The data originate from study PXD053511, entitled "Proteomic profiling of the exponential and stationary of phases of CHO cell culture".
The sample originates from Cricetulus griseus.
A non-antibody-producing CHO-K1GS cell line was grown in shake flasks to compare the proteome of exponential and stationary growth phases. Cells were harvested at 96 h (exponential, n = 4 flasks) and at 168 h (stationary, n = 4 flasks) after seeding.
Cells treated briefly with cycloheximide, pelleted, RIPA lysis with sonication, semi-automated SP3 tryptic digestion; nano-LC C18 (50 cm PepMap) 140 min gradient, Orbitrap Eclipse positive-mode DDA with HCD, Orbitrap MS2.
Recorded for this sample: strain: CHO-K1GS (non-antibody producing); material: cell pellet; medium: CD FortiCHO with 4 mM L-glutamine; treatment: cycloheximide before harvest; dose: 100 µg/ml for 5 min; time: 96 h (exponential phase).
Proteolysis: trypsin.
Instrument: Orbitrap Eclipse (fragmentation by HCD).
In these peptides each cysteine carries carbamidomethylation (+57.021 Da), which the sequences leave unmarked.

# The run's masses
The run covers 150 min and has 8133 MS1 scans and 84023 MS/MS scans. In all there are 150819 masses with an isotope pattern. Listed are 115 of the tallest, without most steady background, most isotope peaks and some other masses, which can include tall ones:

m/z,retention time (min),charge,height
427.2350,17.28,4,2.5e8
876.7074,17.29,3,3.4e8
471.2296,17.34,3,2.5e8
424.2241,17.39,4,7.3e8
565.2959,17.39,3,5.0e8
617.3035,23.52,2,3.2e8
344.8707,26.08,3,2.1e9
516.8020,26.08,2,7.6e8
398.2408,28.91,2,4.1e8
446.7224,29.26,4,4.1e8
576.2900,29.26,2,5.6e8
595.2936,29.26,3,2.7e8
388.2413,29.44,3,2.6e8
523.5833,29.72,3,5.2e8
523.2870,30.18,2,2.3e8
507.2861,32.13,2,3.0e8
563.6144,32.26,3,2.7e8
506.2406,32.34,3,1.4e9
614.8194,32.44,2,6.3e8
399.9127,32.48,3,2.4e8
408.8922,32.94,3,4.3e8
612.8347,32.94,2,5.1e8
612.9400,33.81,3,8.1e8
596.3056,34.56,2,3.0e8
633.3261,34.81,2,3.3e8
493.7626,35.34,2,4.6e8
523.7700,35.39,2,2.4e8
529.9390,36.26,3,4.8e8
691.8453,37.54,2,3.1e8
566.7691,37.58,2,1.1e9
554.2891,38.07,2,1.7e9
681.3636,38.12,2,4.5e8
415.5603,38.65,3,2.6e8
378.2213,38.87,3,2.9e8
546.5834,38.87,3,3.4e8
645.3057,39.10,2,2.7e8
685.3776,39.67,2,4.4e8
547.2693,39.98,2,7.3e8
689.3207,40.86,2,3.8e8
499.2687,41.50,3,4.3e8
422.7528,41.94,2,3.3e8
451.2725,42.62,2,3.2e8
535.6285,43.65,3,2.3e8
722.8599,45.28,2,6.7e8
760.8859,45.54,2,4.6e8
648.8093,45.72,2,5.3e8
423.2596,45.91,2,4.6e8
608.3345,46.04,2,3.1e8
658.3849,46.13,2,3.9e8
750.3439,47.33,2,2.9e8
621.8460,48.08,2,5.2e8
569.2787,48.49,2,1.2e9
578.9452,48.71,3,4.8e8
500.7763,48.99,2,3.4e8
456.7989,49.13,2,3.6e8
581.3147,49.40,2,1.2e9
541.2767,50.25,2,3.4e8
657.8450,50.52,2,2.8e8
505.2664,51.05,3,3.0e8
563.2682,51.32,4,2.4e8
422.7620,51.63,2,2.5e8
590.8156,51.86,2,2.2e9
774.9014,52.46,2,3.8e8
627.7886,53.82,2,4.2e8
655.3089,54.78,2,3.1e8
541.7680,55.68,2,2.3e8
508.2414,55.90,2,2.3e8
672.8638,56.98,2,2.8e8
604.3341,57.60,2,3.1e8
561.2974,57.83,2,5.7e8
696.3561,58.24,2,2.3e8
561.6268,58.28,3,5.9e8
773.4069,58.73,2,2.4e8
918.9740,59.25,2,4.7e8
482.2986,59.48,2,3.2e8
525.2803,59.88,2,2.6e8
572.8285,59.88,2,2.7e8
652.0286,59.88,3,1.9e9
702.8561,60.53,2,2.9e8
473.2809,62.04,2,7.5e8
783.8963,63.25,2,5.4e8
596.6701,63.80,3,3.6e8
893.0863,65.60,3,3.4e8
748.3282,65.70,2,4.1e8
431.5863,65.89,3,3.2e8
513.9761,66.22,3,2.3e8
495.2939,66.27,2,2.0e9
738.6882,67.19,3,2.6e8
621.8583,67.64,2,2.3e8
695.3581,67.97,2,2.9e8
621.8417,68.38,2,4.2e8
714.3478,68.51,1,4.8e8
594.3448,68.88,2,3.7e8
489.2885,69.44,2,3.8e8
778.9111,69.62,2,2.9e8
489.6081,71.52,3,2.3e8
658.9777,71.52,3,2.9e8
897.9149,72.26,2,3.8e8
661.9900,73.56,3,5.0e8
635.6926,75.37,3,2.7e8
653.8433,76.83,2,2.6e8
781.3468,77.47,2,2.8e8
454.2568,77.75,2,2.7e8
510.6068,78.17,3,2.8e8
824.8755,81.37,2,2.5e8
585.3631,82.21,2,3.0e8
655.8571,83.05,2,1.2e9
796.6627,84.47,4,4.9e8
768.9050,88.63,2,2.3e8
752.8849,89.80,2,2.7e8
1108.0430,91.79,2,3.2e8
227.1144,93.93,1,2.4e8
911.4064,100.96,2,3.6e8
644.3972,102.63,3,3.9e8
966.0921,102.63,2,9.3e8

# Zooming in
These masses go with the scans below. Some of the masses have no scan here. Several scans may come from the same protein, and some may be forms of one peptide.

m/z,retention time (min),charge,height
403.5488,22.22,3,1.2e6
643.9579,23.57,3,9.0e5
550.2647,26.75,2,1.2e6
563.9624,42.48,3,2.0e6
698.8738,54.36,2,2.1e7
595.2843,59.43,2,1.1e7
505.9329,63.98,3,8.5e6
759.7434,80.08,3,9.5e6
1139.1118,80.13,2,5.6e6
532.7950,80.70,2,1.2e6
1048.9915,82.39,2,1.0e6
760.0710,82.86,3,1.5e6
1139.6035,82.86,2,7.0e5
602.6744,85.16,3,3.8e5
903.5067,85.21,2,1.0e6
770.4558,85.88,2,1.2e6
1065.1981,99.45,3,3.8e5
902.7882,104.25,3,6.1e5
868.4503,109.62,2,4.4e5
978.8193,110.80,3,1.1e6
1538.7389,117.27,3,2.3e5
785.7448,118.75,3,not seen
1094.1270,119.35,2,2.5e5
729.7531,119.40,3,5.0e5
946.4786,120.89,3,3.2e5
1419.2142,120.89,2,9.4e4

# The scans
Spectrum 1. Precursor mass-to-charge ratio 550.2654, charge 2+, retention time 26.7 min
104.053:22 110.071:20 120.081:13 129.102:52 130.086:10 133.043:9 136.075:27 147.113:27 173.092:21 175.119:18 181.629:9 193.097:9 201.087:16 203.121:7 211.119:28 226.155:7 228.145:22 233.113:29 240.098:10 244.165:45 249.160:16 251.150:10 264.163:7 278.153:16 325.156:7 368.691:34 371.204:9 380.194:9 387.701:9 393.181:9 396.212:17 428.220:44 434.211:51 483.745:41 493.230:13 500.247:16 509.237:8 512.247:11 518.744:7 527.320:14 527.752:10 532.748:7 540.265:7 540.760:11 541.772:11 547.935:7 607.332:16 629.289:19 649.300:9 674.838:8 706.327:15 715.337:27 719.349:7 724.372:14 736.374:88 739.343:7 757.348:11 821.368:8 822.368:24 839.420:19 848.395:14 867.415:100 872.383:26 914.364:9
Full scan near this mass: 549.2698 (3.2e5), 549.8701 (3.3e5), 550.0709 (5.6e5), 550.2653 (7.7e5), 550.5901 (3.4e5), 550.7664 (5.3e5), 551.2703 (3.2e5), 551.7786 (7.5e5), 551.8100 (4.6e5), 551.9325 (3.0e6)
Proposed sequence: ARPPGQEMVD
Assignment confidence: 0.98
Next best: -
From: Nodal modulator 1 (LOC100752363, A0A3L7HFY2)
Assigned peaks:
104.053	imm M
211.119	b2-NH3
228.145	b2
233.113	y2
368.691	b7^2
380.194	internal PPGQ
434.211	b8^2
483.745	b9^2
509.237	internal PPGQE
607.332	b6
719.349	b7-NH3
736.374	b7
839.420	a8
867.415	b8
872.383	y8

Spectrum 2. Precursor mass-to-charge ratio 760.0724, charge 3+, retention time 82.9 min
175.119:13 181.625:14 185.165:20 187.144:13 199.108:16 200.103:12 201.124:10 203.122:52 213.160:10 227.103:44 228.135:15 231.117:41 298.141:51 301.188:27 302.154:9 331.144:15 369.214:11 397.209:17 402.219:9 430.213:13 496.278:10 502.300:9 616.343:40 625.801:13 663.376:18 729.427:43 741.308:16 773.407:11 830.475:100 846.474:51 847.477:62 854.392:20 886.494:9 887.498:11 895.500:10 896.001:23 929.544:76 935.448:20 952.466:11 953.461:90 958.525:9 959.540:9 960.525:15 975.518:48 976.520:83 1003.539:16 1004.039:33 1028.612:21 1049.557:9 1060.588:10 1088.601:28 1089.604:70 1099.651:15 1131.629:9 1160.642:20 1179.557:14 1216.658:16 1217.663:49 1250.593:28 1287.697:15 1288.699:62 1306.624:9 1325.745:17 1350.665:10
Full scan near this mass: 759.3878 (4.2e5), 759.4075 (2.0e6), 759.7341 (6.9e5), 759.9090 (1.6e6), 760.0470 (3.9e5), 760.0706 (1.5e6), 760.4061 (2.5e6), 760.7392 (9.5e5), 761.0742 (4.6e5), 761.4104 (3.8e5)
Proposed sequence: VLN[+0.9840]GPEGEGVPEAVVTLNNQIK
Assignment confidence: 0.80
Next best: anything else - 0.20
From: Nodal modulator 1 (LOC100752363, A0A3L7HFY2), if the peptide is right
Assigned peaks:
185.165	a2
213.160	b2
298.141	internal PEA
397.209	internal VPEA
496.278	internal PEAVV
502.300	y4
616.343	y5
663.376	y12^2
729.427	y6
830.475	y7
854.392	b9
929.544	y8
935.448	b10-H2O
953.461	b10
1028.612	y9
1099.651	y10
1179.557	b12
1250.593	b13
1325.745	y12

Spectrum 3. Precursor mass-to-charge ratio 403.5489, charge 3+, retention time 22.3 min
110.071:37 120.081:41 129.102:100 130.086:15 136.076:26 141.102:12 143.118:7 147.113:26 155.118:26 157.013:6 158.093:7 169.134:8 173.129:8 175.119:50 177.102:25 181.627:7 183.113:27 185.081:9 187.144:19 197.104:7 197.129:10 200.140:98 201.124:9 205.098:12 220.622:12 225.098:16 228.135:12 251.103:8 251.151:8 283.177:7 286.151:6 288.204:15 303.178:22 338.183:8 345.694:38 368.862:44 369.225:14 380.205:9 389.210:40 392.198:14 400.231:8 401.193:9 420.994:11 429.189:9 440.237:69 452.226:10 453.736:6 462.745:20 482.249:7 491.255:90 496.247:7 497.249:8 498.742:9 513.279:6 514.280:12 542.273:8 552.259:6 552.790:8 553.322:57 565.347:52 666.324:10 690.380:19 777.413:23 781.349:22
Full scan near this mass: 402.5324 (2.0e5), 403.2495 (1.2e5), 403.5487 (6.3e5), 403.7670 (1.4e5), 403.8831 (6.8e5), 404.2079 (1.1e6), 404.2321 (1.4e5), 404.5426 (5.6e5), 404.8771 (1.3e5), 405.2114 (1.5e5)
Proposed sequence: NIGFSHLHQR
Assignment confidence: 0.99
Next best: -
From: Fanconi anemia group D2 protein isoform X1 (Fancd2, A0A9J7GFM5)
Assigned peaks:
110.071	imm H
120.081	imm F
158.093	y1-NH3
175.119	y1
177.102	internal GF-CO
197.104	internal SH-CO
200.140	a2
205.098	internal GF
220.622	y3^2
225.098	internal SH
228.135	b2
251.151	internal HL
286.151	y2-NH3
303.178	y2
338.183	internal SHL
345.694	y5^2
380.205	y6-H2O^2
389.210	y6^2
429.189	internal GFSH
440.237	y3
453.736	b8^2
462.745	y7^2
482.249	y8-H2O^2
491.255	y8^2
553.322	y4
690.380	y5
777.413	y6

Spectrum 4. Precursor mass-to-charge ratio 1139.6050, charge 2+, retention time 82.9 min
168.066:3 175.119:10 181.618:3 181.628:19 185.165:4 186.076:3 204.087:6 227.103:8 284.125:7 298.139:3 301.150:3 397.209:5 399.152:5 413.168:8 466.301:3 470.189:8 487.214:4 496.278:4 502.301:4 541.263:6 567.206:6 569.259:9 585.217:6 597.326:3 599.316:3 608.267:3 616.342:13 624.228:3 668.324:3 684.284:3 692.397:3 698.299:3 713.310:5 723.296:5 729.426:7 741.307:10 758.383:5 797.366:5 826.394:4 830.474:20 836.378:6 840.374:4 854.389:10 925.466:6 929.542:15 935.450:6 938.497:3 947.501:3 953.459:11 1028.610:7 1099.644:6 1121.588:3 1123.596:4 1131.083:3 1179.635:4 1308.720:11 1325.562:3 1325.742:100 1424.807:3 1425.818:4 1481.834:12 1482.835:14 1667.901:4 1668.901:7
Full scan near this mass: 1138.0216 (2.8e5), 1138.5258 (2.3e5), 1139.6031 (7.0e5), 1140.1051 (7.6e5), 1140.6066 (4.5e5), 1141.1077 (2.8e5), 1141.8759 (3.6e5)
Proposed sequence: VLN[+0.9840]GPEGEGVPEAVVTLNNQIK
Assignment confidence: 0.95
Next best: -
From: Nodal modulator 1 (LOC100752363, A0A3L7HFY2)
Assigned peaks:
185.165	a2
227.103	internal PE
284.125	internal GPE
298.139	internal PEA
397.209	internal VPEA
399.152	internal N[+0.9840]GPE
413.168	internal PEGE
470.189	internal PEGEG
496.278	internal PEAVV
502.301	y4
569.259	internal PEGEGV
597.326	internal PEAVVT
599.316	y5-NH3
616.342	y5
668.324	b7
729.426	y6
797.366	b8
826.394	a9
830.474	y7
836.378	b9-H2O
854.389	b9
925.466	a10
929.542	y8
935.450	b10-H2O
938.497	y18-H2O^2
947.501	y18^2
953.459	b10
1028.610	y9
1099.644	y10
1131.083	p-NH3^2
1308.720	y12-NH3
1325.742	y12
1424.807	y13
1425.818	y13+i
1481.834	y14
1482.835	y14+i
1667.901	y16
1668.901	y16+i

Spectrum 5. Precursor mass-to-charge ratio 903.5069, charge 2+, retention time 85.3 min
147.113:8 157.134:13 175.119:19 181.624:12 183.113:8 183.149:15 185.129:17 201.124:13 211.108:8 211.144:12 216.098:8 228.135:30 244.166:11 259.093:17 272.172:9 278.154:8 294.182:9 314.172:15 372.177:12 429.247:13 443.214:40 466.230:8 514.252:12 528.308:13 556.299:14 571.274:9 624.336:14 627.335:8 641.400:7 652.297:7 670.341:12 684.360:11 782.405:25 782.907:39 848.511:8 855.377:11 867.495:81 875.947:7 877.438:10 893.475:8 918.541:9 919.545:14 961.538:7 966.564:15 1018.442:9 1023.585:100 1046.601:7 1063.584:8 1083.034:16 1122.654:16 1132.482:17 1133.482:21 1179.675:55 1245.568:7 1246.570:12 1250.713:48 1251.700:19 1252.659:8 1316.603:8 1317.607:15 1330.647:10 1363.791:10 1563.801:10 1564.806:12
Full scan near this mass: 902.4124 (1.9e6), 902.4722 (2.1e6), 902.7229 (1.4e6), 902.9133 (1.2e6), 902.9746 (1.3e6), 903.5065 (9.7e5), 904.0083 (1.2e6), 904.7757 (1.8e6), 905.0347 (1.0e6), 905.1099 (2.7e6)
Proposed sequence: AIEEIAGVGVPELVNAPK
Assignment confidence: 0.99
Next best: -
From: Fanconi anemia group D2 protein isoform X1 (Fancd2, A0A9J7GFM5)
Assigned peaks:
147.113	y1
157.134	a2
185.129	b2
228.135	internal AGV
244.166	y2
259.093	internal EE
314.172	b3
372.177	internal IEE
429.247	y4
443.214	b4
556.299	b5
624.336	internal PELVNA
627.335	b6
641.400	y6
684.360	b7
867.495	y8
966.564	y9
1023.585	y10
1122.654	y11
1179.675	y12
1250.713	y13
1363.791	y14

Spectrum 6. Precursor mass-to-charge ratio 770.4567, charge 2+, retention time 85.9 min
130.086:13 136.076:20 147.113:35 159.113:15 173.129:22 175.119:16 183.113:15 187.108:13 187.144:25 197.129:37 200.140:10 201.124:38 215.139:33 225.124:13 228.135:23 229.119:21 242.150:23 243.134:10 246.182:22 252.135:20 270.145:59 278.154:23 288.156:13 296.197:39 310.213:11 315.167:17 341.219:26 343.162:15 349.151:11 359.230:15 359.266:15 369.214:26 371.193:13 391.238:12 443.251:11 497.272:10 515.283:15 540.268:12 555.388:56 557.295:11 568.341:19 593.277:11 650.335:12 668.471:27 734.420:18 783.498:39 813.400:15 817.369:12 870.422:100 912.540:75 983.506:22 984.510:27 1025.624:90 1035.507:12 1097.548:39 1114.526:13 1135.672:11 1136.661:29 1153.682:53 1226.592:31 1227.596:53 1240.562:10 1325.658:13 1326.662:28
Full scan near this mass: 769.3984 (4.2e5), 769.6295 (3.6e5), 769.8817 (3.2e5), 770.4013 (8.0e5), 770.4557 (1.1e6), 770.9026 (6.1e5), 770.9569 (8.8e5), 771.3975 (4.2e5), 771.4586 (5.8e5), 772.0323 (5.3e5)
Proposed sequence: LSSVQLEDLPVIVK
Assignment confidence: 0.99
Next best: -
From: Fanconi anemia group D2 protein isoform X1 (Fancd2, A0A9J7GFM5)
Assigned peaks:
130.086	y1-NH3
147.113	y1
159.113	internal SV-CO
173.129	a2
183.113	b2-H2O
187.108	internal SV
197.129	internal PV
200.140	internal VQ-CO
201.124	b2
225.124	internal LE-H2O
228.135	internal VQ
229.119	internal DL
242.150	internal QL
243.134	internal LE
246.182	y2
270.145	b3-H2O
288.156	b3
310.213	internal LPV
315.167	internal SVQ
341.219	internal VQL
359.266	y3
369.214	b4-H2O
371.193	internal QLE
497.272	b5-H2O
515.283	b5
555.388	y5
568.341	y10-H2O^2
668.471	y6
783.498	y7
912.540	y8
1025.624	y9
1135.672	y10-H2O
1136.661	y10-NH3
1153.682	y10
Further peaks fit a co-eluting peptide: LTVENIGYQMLMK (2+), giving b2 215.139, y2 278.154, y3 391.238, b4 443.251, b5 557.295, y5 650.335, y6 813.400, y7 870.422, y8 983.506, y9 1097.548, y10 1226.592, y11 1325.658

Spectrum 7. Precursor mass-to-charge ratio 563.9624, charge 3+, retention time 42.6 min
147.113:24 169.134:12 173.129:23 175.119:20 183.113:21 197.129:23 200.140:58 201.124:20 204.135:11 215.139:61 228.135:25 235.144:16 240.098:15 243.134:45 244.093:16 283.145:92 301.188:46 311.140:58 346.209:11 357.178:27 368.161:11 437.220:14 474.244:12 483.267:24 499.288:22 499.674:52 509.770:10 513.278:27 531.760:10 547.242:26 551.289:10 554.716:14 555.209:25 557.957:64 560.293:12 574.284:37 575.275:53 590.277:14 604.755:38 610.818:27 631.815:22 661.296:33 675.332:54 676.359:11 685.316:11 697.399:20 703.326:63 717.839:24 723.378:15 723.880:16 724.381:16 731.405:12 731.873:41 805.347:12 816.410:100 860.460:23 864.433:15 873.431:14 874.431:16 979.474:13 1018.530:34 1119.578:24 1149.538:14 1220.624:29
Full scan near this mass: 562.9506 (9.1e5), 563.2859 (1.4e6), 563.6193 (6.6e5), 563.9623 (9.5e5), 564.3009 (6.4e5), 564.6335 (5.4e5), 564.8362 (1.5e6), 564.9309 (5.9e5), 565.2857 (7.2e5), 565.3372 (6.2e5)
Proposed sequence: LENITTGTYTIHAQK
Assignment confidence: 0.90
Next best: -
From: Nodal modulator 1 (LOC100752363, A0A3L7HFY2)
Assigned peaks:
147.113	y1
215.139	a2
243.134	b2
346.209	y3
357.178	b3
483.267	y4
509.770	y9^2
551.289	y10-H2O^2
557.957	p-H2O^3
560.293	y10^2
610.818	y11^2
697.399	y6
724.381	y13^2
860.460	y7
1018.530	y9
1119.578	y10
1220.624	y11

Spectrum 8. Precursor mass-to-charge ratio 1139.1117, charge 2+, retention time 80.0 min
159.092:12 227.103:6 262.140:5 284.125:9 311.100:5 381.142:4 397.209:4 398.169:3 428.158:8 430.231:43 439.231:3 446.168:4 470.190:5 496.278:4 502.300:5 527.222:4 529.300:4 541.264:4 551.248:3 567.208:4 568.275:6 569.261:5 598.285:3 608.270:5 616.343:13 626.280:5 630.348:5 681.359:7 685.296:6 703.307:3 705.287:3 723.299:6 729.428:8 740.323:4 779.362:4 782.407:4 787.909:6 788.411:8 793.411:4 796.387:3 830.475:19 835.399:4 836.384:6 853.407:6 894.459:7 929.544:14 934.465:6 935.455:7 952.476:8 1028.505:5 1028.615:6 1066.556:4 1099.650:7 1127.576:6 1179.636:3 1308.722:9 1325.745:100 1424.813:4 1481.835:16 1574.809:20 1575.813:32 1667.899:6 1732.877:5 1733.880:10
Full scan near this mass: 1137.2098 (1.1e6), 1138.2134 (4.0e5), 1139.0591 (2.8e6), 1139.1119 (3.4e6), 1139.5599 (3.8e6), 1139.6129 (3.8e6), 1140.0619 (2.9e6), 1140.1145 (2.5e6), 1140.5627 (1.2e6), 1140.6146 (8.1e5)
Against scan 4, the neutral mass is about 0.99 Da lighter. Recurring here: scan 4's y7, y8, y9, y10, y12, y13, y14 and y16. Shifted by that mass: scan 4's b8 to 796.387, b9 to 853.407, b10 to 952.476.
Proposed sequence: VLNGPEGEGVPEAVVTLNNQIK
Assignment confidence: 0.99
Next best: -
From: Nodal modulator 1 (LOC100752363, A0A3L7HFY2)
Assigned peaks:
227.103	internal PE
284.125	internal GPE
397.209	internal VPEA
398.169	internal NGPE
470.190	internal PEGEG
496.278	internal PEAVV
502.300	y4
569.261	internal PEGEGV
616.343	y5
729.428	y6
779.362	b8-NH3
796.387	b8
830.475	y7
835.399	b9-H2O
836.384	b9-NH3
853.407	b9
929.544	y8
934.465	b10-H2O
935.455	b10-NH3
952.476	b10
1028.615	y9
1099.650	y10
1308.722	y12-NH3
1325.745	y12
1424.813	y13
1481.835	y14
1667.899	y16
Further peaks fit a co-eluting peptide: GDWSVGTPGGVQEITYTVPADK (2+), giving y2 262.140, y4 430.231, b4 446.168, y5 529.300, y6 630.348, b7 703.307, y7 793.411, y8 894.459, y15 1574.809, y17 1732.877

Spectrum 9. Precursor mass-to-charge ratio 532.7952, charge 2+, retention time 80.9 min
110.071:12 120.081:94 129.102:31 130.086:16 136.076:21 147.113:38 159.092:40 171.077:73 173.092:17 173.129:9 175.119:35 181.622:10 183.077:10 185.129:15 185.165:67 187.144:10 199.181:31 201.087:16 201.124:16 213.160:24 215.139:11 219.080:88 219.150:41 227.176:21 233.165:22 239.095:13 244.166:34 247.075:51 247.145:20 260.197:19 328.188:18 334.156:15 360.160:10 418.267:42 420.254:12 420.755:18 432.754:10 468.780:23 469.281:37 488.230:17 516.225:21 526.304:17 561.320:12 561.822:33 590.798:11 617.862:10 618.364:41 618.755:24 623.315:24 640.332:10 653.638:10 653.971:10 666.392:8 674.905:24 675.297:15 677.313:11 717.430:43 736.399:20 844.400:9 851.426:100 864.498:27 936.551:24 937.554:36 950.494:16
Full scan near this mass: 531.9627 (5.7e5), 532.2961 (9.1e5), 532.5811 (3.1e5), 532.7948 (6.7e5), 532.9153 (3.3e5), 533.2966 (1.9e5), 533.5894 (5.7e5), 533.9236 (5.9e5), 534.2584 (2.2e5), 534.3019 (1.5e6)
Proposed sequence: EAFWLGTLK
Assignment confidence: 0.99
Next best: -
From: Fanconi anemia group D2 protein isoform X1 (Fancd2, A0A9J7GFM5)
Assigned peaks:
120.081	imm F
129.102	y1-H2O
130.086	y1-NH3
147.113	y1
159.092	imm W
173.092	a2
183.077	b2-H2O
201.087	b2
201.124	y4-NH3^2
260.197	y2
418.267	y4
432.754	y7^2
516.225	b4-H2O
717.430	y6
864.498	y7
Further peaks fit a co-eluting peptide: IVDISDVFR (2+), giving y1 175.119, b2 213.160, b3 328.188, y5 623.315, y6 736.399, y7 851.426, y8 950.494

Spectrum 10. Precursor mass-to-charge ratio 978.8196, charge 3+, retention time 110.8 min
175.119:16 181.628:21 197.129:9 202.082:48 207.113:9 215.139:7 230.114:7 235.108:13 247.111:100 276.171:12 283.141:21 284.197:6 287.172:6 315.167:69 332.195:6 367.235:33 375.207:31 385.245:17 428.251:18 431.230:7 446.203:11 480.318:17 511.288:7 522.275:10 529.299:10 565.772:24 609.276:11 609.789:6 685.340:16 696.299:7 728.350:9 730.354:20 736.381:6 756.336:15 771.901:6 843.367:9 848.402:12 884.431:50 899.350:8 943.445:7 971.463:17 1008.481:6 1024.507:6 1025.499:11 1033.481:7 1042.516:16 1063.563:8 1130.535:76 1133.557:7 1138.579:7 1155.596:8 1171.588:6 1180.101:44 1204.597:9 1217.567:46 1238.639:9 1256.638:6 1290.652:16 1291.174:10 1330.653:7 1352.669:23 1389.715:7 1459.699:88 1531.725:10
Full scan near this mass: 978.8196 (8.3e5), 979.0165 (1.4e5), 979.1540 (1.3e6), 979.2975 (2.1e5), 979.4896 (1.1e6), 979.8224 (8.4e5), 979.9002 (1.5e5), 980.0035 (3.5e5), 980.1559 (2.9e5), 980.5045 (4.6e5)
Proposed sequence: SNLLTQDNGVLTFSNLSPGQYYFKPM
Assignment confidence: 0.99
Next best: -
From: Nodal modulator 1 (LOC100752363, A0A3L7HFY2)
Assigned peaks:
197.129	internal LT-H2O
202.082	b2
207.113	internal FS-CO
215.139	internal LT
230.114	internal TQ
235.108	internal FS
247.111	y2
276.171	internal FK
283.141	internal PGQ
287.172	a3
315.167	b3
375.207	y3
428.251	b4
446.203	internal PGQY
511.288	b5-H2O
522.275	y4
529.299	b5
565.772	y9^2
685.340	y5
756.336	internal PGQYYF
848.402	y6
943.445	b9
1024.507	b10-H2O
1025.499	b10-NH3
1033.481	y8
1042.516	b10
1130.535	y9
1138.579	b11-NH3
1155.596	b11
1217.567	y10
1238.639	b12-H2O
1330.653	y11
1531.725	y13

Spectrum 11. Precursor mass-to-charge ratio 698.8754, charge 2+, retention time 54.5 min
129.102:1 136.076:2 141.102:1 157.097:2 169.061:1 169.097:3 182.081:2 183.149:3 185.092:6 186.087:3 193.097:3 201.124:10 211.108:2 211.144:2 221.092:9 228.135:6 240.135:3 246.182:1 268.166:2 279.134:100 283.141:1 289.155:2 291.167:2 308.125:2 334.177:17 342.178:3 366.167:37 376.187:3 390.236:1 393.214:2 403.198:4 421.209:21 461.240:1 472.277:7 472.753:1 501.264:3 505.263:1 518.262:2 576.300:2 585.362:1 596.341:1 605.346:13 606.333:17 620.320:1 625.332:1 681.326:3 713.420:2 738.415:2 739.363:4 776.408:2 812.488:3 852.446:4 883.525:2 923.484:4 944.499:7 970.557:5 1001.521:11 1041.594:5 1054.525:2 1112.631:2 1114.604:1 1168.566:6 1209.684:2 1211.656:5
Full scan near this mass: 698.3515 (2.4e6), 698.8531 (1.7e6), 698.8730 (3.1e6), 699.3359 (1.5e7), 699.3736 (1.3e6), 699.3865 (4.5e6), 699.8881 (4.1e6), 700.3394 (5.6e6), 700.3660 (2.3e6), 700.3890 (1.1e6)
Proposed sequence: GQPLGPAGVQVSMR
Assignment confidence: 0.90
Next best: -
From: Nodal modulator 1 (LOC100752363, A0A3L7HFY2)
Assigned peaks:
169.061	b2-NH3
186.087	b2
283.141	b3
472.753	y9^2
501.264	y10^2
606.333	y12^2
620.320	y5
776.408	y7
944.499	y9
1001.521	y10
1114.604	y11
1211.656	y12
Further peaks fit a co-eluting peptide: VQNMALYADVSGK (2+), giving b2 228.135, y3 291.167, b3 342.178, y4 390.236, y5 505.263, y6 576.300, y7 739.363, y8 852.446, y9 923.484, y10 1054.525, y11 1168.566

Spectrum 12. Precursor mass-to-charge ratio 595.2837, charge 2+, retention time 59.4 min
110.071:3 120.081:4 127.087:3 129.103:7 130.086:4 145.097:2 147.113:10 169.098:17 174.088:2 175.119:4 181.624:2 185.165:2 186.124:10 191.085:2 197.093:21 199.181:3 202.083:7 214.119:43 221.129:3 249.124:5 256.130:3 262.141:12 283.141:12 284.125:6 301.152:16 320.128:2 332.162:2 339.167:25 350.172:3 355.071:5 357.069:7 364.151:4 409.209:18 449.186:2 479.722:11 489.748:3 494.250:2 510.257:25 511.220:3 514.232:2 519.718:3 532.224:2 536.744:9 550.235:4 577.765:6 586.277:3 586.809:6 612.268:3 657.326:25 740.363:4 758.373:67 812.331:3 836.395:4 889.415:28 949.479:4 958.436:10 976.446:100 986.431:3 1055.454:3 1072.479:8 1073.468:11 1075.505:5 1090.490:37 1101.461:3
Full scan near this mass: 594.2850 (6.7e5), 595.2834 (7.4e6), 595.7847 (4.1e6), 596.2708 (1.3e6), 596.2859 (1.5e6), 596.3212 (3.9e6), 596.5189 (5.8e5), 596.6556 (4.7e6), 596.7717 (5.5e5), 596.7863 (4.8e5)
Proposed sequence: VNSMTFTFDK
Assignment confidence: 0.99
Next best: -
From: Nodal modulator 1 (LOC100752363, A0A3L7HFY2)
Assigned peaks:
120.081	imm F
129.103	y1-H2O
130.086	y1-NH3
147.113	y1
174.088	internal NS-CO
186.124	a2
197.093	b2-NH3
202.083	internal NS
214.119	b2
221.129	internal TF-CO
249.124	internal TF
262.141	y2
283.141	b3-H2O
284.125	b3-NH3
301.152	b3
320.128	internal SMT
332.162	internal TFT-H2O
350.172	internal TFT
364.151	internal TFD
409.209	y3
479.722	y8-H2O^2
510.257	y4
511.220	internal FTFD
536.744	y9-H2O^2
586.277	p-H2O^2
657.326	y5
740.363	y6-H2O
758.373	y6
889.415	y7
958.436	y8-H2O
976.446	y8
1072.479	y9-H2O
1073.468	y9-NH3
1090.490	y9

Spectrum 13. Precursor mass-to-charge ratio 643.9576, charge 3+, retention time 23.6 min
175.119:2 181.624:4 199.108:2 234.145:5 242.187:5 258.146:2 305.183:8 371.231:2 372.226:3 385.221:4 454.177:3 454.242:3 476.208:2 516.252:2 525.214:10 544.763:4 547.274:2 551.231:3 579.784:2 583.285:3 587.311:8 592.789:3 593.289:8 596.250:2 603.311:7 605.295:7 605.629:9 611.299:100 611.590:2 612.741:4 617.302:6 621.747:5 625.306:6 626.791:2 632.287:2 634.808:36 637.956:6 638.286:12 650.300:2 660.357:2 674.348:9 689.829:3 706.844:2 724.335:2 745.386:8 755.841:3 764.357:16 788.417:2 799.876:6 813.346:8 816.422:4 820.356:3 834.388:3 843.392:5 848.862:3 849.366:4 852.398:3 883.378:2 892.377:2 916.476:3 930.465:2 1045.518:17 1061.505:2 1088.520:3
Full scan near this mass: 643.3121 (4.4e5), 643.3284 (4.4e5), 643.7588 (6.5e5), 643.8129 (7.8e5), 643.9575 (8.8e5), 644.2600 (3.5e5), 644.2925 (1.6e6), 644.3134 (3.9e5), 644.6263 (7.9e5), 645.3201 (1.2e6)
Proposed sequence: RLDS[+79.9663]ENRETVTEDASK
Assignment confidence: 0.99
Next best: -
From: Fanconi anemia group D2 protein isoform X1 (Fancd2, A0A9J7GFM5)
Assigned peaks:
234.145	y2
305.183	y3
385.221	b3
454.242	b4-H3PO4
476.208	b7^2
583.285	b5-H3PO4
611.299	p-H3PO4^3
625.306	y11^2
632.287	y6-H2O
637.956	p-H2O^3
638.286	p-NH3^3
650.300	y6
689.829	y12^2
706.844	b12-H3PO4^2
724.335	y13-H3PO4^2
764.357	b13-H3PO4^2
799.876	b14-H3PO4^2
813.346	b13^2
843.392	b15-H3PO4^2
848.862	b14^2
849.366	b14^2+i
883.378	b15-H2O^2
892.377	b15^2

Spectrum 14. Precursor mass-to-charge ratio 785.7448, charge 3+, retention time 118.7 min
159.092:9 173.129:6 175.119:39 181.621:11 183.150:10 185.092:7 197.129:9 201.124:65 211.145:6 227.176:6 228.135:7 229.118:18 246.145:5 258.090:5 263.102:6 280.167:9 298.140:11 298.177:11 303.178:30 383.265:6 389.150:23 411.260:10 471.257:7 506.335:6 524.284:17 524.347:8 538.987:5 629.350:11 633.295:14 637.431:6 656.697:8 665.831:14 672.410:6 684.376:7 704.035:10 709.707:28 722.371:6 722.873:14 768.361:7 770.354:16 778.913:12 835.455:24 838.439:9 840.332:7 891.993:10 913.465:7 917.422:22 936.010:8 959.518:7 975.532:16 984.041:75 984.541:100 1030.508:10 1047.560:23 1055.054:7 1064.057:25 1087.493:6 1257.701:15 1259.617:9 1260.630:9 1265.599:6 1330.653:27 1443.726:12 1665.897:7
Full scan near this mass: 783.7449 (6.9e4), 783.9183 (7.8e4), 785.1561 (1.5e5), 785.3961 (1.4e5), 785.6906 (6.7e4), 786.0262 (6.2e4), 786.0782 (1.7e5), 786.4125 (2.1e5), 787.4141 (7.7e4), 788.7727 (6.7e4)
Proposed sequence: DICPSILLLAQTLFHSQDQR
Assignment confidence: 0.99
Next best: -
From: Fanconi anemia group D2 protein isoform X1 (Fancd2, A0A9J7GFM5)
Assigned peaks:
175.119	y1
185.092	internal PS
201.124	a2
227.176	internal IL
229.118	b2
258.090	internal CP
280.167	internal PSI-H2O
298.177	internal PSI
303.178	y2
389.150	b3
411.260	internal PSIL
524.347	internal PSILL
633.295	y5
637.431	internal PSILLL
665.831	y11^2
709.707	y18^3
722.371	y12^2
770.354	y6
778.913	y13^2
835.455	y14^2
891.993	y15^2
917.422	y7
975.532	y17-NH3^2
984.041	y17^2
984.541	y17^2+i
1030.508	y8
1055.054	y18-H2O^2
1064.057	y18^2
1259.617	y10
1260.630	y10+i
1330.653	y11
1443.726	y12

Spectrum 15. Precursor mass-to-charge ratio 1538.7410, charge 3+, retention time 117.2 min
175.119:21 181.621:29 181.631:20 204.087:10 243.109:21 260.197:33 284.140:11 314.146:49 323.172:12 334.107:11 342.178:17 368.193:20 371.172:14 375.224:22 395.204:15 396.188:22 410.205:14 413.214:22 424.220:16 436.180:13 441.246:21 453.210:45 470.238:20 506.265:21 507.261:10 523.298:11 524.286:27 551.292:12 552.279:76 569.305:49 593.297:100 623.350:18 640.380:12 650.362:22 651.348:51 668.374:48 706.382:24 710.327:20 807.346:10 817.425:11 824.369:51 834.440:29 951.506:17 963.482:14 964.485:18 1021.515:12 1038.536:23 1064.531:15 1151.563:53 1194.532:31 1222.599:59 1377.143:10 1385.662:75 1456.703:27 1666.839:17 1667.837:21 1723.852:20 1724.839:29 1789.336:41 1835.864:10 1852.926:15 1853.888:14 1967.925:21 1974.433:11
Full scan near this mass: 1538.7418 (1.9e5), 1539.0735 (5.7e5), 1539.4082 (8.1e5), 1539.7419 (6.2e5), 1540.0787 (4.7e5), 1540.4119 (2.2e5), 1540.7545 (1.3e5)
Proposed sequence: unknown

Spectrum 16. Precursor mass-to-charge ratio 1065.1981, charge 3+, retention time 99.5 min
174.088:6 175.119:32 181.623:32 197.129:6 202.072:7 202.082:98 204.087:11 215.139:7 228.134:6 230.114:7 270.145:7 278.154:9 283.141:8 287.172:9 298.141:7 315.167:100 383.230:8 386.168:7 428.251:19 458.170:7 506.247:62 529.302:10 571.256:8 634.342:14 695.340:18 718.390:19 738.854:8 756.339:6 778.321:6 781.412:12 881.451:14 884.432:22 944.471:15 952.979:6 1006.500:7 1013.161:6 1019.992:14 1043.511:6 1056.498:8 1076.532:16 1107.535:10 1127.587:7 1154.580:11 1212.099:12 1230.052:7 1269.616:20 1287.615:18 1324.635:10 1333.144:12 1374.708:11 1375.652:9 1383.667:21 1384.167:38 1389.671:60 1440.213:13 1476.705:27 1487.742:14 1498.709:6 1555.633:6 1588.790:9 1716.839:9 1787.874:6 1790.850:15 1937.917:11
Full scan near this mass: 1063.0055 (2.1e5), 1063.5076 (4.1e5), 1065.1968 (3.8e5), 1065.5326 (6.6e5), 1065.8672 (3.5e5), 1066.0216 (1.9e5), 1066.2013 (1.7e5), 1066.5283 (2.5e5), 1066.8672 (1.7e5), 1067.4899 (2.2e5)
Against scan 10, this peptide measures about 259.14 Da heavier. Recurring here: scan 10's b2, b3, b4 and b5. Moved by the same mass: that scan's y2 to 506.247 (y4 here), y3 to 634.342 (y5 here), y4 to 781.412 (y6 here), y5 to 944.471 (y7 here), y6 to 1107.535 (y8 here).
Proposed sequence: SNLLTQDNGVLTFSNLSPGQYYFKPMMK
Assignment confidence: 0.99
Next best: -
From: Nodal modulator 1 (LOC100752363, A0A3L7HFY2)
Assigned peaks:
174.088	a2
197.129	internal LT-H2O
202.082	b2
215.139	internal LT
228.134	internal NL
230.114	internal TQ
278.154	y2
283.141	internal PGQ
287.172	a3
298.141	b3-NH3
315.167	b3
386.168	internal DNGV
428.251	b4
506.247	y4
529.302	b5
634.342	y5
695.340	y11^2
738.854	y12^2
756.339	internal PGQYYF
781.412	y6
944.471	y7
1019.992	y17^2
1076.532	y18^2
1107.535	y8
1154.580	y20^2
1324.635	y23-NH3^2
1333.144	y23^2
1383.667	y24^2
1384.167	y24^2+i
1389.671	y11
1440.213	y25^2
1476.705	y12
1487.742	y26-H2O^2
1787.874	b17-NH3
1790.850	y15
1937.917	y16

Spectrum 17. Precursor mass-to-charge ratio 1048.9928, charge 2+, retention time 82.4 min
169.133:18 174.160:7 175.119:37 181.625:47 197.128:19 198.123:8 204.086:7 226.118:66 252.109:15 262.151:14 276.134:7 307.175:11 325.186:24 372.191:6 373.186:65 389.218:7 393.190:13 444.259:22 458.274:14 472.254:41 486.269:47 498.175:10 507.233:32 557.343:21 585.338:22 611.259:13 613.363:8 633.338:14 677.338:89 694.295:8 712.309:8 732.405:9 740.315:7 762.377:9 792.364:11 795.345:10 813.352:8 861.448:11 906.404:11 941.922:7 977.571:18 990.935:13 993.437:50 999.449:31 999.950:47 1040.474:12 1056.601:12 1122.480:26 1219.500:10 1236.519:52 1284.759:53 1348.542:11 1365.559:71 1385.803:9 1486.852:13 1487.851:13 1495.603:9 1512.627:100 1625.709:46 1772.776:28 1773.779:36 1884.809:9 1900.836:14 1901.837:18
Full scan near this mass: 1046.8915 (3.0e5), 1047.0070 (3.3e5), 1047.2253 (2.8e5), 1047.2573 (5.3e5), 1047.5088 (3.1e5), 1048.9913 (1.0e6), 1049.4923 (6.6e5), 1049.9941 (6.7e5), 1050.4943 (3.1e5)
Proposed sequence: VPQFLFENESNDGINMSR
Assignment confidence: 0.99
Next best: -
From: Fanconi anemia group D2 protein isoform X1 (Fancd2, A0A9J7GFM5)
Assigned peaks:
169.133	a2
175.119	y1
197.128	b2
198.123	internal PQ-CO
226.118	internal PQ
262.151	y2
276.134	internal QF
307.175	b3-H2O
325.186	b3
373.186	internal PQF
389.218	internal QFL
393.190	y3
444.259	a4
472.254	b4
486.269	internal PQFL
507.233	y4
557.343	a5
585.338	b5
633.338	internal PQFLF
677.338	y6
732.405	b6
762.377	internal PQFLFE
792.364	y7
813.352	y14^2
861.448	b7
906.404	y8
941.922	y16-H2O^2
990.935	y17-NH3^2
993.437	y9
999.449	y17^2
999.950	y17^2+i
1040.474	p-NH3^2
1122.480	y10
1219.500	y11-NH3
1236.519	y11
1348.542	y12-NH3
1365.559	y12
1495.603	y13-NH3
1512.627	y13
1625.709	y14
1772.776	y15
1773.779	y15+i
1900.836	y16
1901.837	y16+i

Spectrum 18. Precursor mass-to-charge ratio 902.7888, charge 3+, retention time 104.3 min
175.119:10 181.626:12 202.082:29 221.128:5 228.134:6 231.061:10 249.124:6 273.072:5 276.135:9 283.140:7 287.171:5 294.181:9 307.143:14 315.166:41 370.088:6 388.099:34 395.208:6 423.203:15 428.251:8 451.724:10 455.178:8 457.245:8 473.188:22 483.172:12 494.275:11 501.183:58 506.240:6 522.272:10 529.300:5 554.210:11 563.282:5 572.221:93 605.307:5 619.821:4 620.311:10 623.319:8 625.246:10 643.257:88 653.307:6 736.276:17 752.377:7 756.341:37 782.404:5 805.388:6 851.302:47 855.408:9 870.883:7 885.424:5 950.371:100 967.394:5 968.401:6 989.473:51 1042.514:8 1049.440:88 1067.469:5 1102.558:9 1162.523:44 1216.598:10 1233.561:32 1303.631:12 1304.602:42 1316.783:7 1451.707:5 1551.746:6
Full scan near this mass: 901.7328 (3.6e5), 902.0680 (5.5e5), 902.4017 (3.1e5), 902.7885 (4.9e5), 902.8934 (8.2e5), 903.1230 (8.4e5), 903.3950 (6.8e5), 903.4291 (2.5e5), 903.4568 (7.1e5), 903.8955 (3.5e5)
Against scan 10, this peptide measures about 228.09 Da lighter. Shared peaks include that scan's b2, b3, b4, b5 and b10. Moved by the same mass, divided by the ion's charge: scan 10's y4 to 294.181 (y2 here), y5 to 457.245 (y3 here), y6 to 620.311 (y4 here), y8 to 805.388 (y6 here), y9^2 to 451.724 (y7^2 here).
Proposed sequence: SNLLTQDNGVLTFSNLSPGQYYFK
Assignment confidence: 0.99
Next best: -
From: Nodal modulator 1 (LOC100752363, A0A3L7HFY2)
Assigned peaks:
202.082	b2
287.171	a3
294.181	y2
315.166	b3
428.251	b4
451.724	y7^2
457.245	y3
529.300	b5
620.311	y4
805.388	y6
989.473	y8
1042.514	b10
1102.558	y9
1216.598	y10
1303.631	y11
1551.746	y13

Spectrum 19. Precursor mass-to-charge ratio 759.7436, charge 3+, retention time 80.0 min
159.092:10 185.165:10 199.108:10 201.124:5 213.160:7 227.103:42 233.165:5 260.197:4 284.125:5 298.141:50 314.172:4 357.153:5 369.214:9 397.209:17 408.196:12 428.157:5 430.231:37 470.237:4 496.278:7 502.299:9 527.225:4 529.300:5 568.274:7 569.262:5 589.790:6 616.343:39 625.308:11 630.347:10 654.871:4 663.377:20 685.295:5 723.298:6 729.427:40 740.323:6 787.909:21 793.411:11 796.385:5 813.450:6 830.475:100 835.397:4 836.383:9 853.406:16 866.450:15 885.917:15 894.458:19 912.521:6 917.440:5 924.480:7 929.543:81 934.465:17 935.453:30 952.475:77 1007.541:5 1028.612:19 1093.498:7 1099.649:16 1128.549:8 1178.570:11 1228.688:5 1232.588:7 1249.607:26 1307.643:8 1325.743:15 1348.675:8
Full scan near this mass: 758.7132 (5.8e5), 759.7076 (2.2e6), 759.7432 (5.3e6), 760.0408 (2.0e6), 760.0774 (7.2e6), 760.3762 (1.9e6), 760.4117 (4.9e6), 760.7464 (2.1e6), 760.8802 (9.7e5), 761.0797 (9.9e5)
Same neutral mass as scan 8, in a different charge state and at about the same time. Shared peaks include scan 8's y4, y5, y6, y7, y8, y9, y10 and y12.
Proposed sequence: VLNGPEGEGVPEAVVTLNNQIK
Assignment confidence: 0.99
Next best: -
From: Nodal modulator 1 (LOC100752363, A0A3L7HFY2)
Assigned peaks:
185.165	a2
199.108	internal PE-CO
201.124	internal VT
213.160	b2
227.103	internal PE
260.197	y2
284.125	internal GPE
298.141	internal PEA
357.153	internal NNQ
397.209	internal VPEA
470.237	internal LNNQ
496.278	internal PEAVV
502.299	y4
569.262	internal PEGEGV
616.343	y5
663.377	y12^2
729.427	y6
796.385	b8
813.450	y7-NH3
830.475	y7
835.397	b9-H2O
836.383	b9-NH3
853.406	b9
912.521	y8-NH3
924.480	a10
929.543	y8
934.465	b10-H2O
935.453	b10-NH3
952.475	b10
1028.612	y9
1099.649	y10
1178.570	b12
1228.688	y11
1232.588	b13-NH3
1249.607	b13
1325.743	y12
1348.675	b14
Further peaks fit a co-eluting peptide: GDWSVGTPGGVQEITYTVPADK (3+), giving y4 430.231, y5 529.300, y6 630.347, y7 793.411, y8 894.458, y9 1007.541

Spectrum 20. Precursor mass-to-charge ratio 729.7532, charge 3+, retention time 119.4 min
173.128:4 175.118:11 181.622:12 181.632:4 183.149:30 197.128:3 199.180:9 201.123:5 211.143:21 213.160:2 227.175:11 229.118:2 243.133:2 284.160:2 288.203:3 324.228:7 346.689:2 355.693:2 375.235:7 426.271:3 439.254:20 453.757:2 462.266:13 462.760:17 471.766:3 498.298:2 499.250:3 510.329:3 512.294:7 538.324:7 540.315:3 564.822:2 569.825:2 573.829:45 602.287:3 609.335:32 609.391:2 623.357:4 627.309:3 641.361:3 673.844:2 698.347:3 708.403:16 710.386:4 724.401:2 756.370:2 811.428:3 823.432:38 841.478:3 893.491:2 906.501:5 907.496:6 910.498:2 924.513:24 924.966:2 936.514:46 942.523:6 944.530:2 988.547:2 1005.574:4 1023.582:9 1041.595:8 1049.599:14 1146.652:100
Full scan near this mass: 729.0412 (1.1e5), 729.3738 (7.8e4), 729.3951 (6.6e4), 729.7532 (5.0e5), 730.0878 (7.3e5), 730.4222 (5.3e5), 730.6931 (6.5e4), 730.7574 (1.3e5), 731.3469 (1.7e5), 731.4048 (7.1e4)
Proposed sequence: LLAQNTSLTVPILDVFSSLR
Assignment confidence: 0.99
Next best: -
From: Fanconi anemia group D2 protein isoform X1 (Fancd2, A0A9J7GFM5)
Assigned peaks:
173.128	internal SL-CO
175.118	y1
183.149	internal PI-CO
197.128	internal VP
199.180	a2
201.123	internal SL
211.143	internal PI
227.175	b2
229.118	internal LD
288.203	y2
324.228	internal PIL
375.235	y3
426.271	b4
439.254	internal PILD
462.266	y4
538.324	internal PILDV
540.315	b5
564.822	y10-H2O^2
573.829	y10^2
609.335	y5
623.357	y11^2
641.361	b6
708.403	y6
710.386	b7-H2O
823.432	y7
841.478	b8
924.513	b9-H2O
936.514	y8
942.523	b9
1023.582	b10-H2O
1041.595	b10
1049.599	y9
1146.652	y10

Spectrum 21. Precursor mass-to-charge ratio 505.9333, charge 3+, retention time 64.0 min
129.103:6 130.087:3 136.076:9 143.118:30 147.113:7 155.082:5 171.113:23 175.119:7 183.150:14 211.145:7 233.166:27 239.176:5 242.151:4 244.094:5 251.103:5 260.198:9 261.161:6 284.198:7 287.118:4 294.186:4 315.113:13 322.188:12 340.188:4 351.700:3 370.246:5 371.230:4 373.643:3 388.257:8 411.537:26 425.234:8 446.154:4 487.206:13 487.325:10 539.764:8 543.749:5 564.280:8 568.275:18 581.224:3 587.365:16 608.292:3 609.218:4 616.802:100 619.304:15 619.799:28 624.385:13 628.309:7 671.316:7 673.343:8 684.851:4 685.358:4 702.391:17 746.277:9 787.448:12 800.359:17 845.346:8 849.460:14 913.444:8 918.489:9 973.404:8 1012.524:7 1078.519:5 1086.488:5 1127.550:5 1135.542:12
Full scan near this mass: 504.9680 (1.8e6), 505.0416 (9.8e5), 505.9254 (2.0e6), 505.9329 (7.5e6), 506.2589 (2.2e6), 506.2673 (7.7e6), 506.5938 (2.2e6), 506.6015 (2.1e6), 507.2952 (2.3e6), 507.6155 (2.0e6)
Proposed sequence: GLLPGCMYHVQLK
Assignment confidence: 0.99
Next best: -
From: Nodal modulator 1 (LOC100752363, A0A3L7HFY2)
Assigned peaks:
129.103	y1-H2O
130.087	y1-NH3
136.076	imm Y
143.118	a2
147.113	y1
155.082	internal PG
171.113	b2
183.150	internal LP-CO
211.145	internal LP
242.151	internal QL
260.198	y2
284.198	b3
315.113	internal PGC
370.246	y3-H2O
371.230	y3-NH3
388.257	y3
411.537	y10^3
446.154	internal PGCM
487.325	y4
539.764	y8^2
568.275	y9^2
608.292	y10-NH3^2
609.218	internal PGCMY
616.802	y10^2
619.799	b11-H2O^2
624.385	y5
673.343	y11^2
746.277	internal PGCMYH
787.448	y6
918.489	y7
1078.519	y8
1135.542	y9
Further peaks fit a co-eluting peptide: FLQDYFDGNLKR (3+), giving y1 175.119, b2 261.161, y5 587.365, y6 702.391, y7 849.460, y8 1012.524, y9 1127.550

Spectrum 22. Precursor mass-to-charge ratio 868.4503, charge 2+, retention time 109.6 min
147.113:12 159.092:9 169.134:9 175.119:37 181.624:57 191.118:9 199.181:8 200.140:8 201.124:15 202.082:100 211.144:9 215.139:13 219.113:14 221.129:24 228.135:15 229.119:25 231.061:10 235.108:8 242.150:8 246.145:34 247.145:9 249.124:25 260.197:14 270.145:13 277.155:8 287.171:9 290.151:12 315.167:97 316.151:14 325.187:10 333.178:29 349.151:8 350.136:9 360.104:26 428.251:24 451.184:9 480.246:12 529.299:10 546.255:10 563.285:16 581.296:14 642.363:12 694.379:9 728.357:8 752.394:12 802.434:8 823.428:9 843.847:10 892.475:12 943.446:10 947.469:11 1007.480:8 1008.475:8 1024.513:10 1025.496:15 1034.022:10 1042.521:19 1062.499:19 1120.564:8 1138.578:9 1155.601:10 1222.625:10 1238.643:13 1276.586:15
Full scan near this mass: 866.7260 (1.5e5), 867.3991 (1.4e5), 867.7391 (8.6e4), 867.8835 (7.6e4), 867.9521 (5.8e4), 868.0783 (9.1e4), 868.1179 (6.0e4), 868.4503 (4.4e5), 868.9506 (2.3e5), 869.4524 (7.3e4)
Compared with scan 18, the neutral mass is about 970.46 Da lighter. Shared peaks include scan 18's b2, b3, b4, b5 and b10. Moved by the same mass: scan 18's y10 to 246.145 (y2 here), y11 to 333.178 (y3 here), y13 to 581.296 (y5 here).
Proposed sequence: SNLLTQDNGVLTFSNL
Assignment confidence: 0.99
Next best: -
From: Nodal modulator 1 (LOC100752363, A0A3L7HFY2)
Assigned peaks:
202.082	b2
215.139	internal LT
221.129	internal TF-CO
228.135	y2-H2O
229.119	y2-NH3
235.108	internal FS
246.145	y2
249.124	internal TF
287.171	a3
315.167	b3
316.151	y3-NH3
333.178	y3
349.151	internal FSN
428.251	b4
480.246	y4
529.299	b5
563.285	y5-H2O
581.296	y5
694.379	y6
943.446	b9
1024.513	b10-H2O
1025.496	b10-NH3
1042.521	b10
1138.578	b11-NH3
1155.601	b11
1238.643	b12-H2O

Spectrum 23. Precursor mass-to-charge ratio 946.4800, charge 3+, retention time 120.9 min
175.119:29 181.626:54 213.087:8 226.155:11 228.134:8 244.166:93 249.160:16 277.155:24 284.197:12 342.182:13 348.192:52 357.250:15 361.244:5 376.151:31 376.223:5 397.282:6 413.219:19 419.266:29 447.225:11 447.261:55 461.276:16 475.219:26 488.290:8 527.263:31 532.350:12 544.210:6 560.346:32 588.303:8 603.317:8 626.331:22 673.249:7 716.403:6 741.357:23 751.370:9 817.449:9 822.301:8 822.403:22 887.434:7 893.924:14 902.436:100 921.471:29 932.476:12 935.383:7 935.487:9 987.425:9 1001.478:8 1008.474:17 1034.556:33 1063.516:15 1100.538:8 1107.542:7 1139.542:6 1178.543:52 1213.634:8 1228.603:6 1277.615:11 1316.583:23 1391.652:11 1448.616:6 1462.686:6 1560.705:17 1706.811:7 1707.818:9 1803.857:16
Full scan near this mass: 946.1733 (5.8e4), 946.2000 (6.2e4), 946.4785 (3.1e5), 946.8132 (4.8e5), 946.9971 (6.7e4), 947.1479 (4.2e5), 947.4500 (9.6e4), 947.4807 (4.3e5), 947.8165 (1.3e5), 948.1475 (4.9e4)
Proposed sequence: YLAVIPDYVPPFANVDMDTLDMIPK
Assignment confidence: 0.99
Next best: -
From: Fanconi anemia group D2 protein isoform X1 (Fancd2, A0A9J7GFM5)
Assigned peaks:
213.087	internal PD
226.155	y2-H2O
244.166	y2
249.160	a2
277.155	b2
284.197	internal LAV
342.182	internal PPF
348.192	b3
357.250	y3
376.151	internal PDY
397.282	internal LAVI
413.219	internal PPFA
419.266	a4
447.261	b4
475.219	internal PDYV
488.290	y4
527.263	internal PPFAN
532.350	a5
560.346	b5
603.317	y5
626.331	internal PPFANV
716.403	y6
817.449	y7
893.924	y16-NH3^2
902.436	y16^2
932.476	y8
935.487	b8
1034.556	b9
1063.516	y9
1139.542	y20^2
1178.543	y10
1277.615	y11
1391.652	y12
1462.686	y13
1706.811	y15
1707.818	y15+i
1803.857	y16

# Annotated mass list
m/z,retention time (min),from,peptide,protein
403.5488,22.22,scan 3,NIGFSHLHQR,Fancd2
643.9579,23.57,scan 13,RLDS[+79.9663]ENRETVTEDASK,Fancd2
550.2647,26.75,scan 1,ARPPGQEMVD,Nodal modulator 1 (A0A3L7HFY2)
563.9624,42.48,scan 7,LENITTGTYTIHAQK,Nodal modulator 1 (A0A3L7HFY2)
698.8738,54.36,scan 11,GQPLGPAGVQVSMR,Nodal modulator 1 (A0A3L7HFY2)
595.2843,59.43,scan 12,VNSMTFTFDK,Nodal modulator 1 (A0A3L7HFY2)
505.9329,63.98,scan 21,GLLPGCMYHVQLK,Nodal modulator 1 (A0A3L7HFY2)
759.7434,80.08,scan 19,VLNGPEGEGVPEAVVTLNNQIK,Nodal modulator 1 (A0A3L7HFY2)
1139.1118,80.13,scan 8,VLNGPEGEGVPEAVVTLNNQIK,Nodal modulator 1 (A0A3L7HFY2)
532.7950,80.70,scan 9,EAFWLGTLK,Fancd2
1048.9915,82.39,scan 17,VPQFLFENESNDGINMSR,Fancd2
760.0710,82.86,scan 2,VLN[+0.9840]GPEGEGVPEAVVTLNNQIK (uncertain),"Nodal modulator 1 (A0A3L7HFY2), if the peptide is right"
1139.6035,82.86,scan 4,VLN[+0.9840]GPEGEGVPEAVVTLNNQIK,Nodal modulator 1 (A0A3L7HFY2)
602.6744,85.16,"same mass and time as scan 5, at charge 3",AIEEIAGVGVPELVNAPK,Fancd2
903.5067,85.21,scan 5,AIEEIAGVGVPELVNAPK,Fancd2
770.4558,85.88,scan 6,LSSVQLEDLPVIVK,Fancd2
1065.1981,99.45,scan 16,SNLLTQDNGVLTFSNLSPGQYYFKPMMK,Nodal modulator 1 (A0A3L7HFY2)
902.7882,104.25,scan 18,SNLLTQDNGVLTFSNLSPGQYYFK,Nodal modulator 1 (A0A3L7HFY2)
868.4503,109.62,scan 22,SNLLTQDNGVLTFSNL,Nodal modulator 1 (A0A3L7HFY2)
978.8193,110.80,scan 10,SNLLTQDNGVLTFSNLSPGQYYFKPM,Nodal modulator 1 (A0A3L7HFY2)
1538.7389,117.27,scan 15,unassigned,-
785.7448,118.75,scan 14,DICPSILLLAQTLFHSQDQR,Fancd2
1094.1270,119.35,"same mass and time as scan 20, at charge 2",LLAQNTSLTVPILDVFSSLR,Fancd2
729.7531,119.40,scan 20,LLAQNTSLTVPILDVFSSLR,Fancd2
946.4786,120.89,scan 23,YLAVIPDYVPPFANVDMDTLDMIPK,Fancd2
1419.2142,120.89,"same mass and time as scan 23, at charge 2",YLAVIPDYVPPFANVDMDTLDMIPK,Fancd2

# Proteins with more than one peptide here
- Scans 1, 4, 7, 8, 10, 11, 12, 16, 18, 19, 21 and 22: 10 peptides of Nodal modulator 1 (LOC100752363, A0A3L7HFY2). These scans cover residues 134-147, 330-351, 362-376, 535-544, 729-738, 899-926 and 1002-1014 of its 1217 residues. Scan 2 may belong here too.
- Scans 3, 5, 6, 9, 13, 14, 17, 20 and 23: 9 peptides of Fanconi anemia group D2 protein isoform X1 (Fancd2, A0A9J7GFM5). These scans cover residues 7-22, 157-174, 234-253, 270-283, 430-449, 827-851, 1004-1013, 1217-1234 and 1400-1408 of its 1470 residues.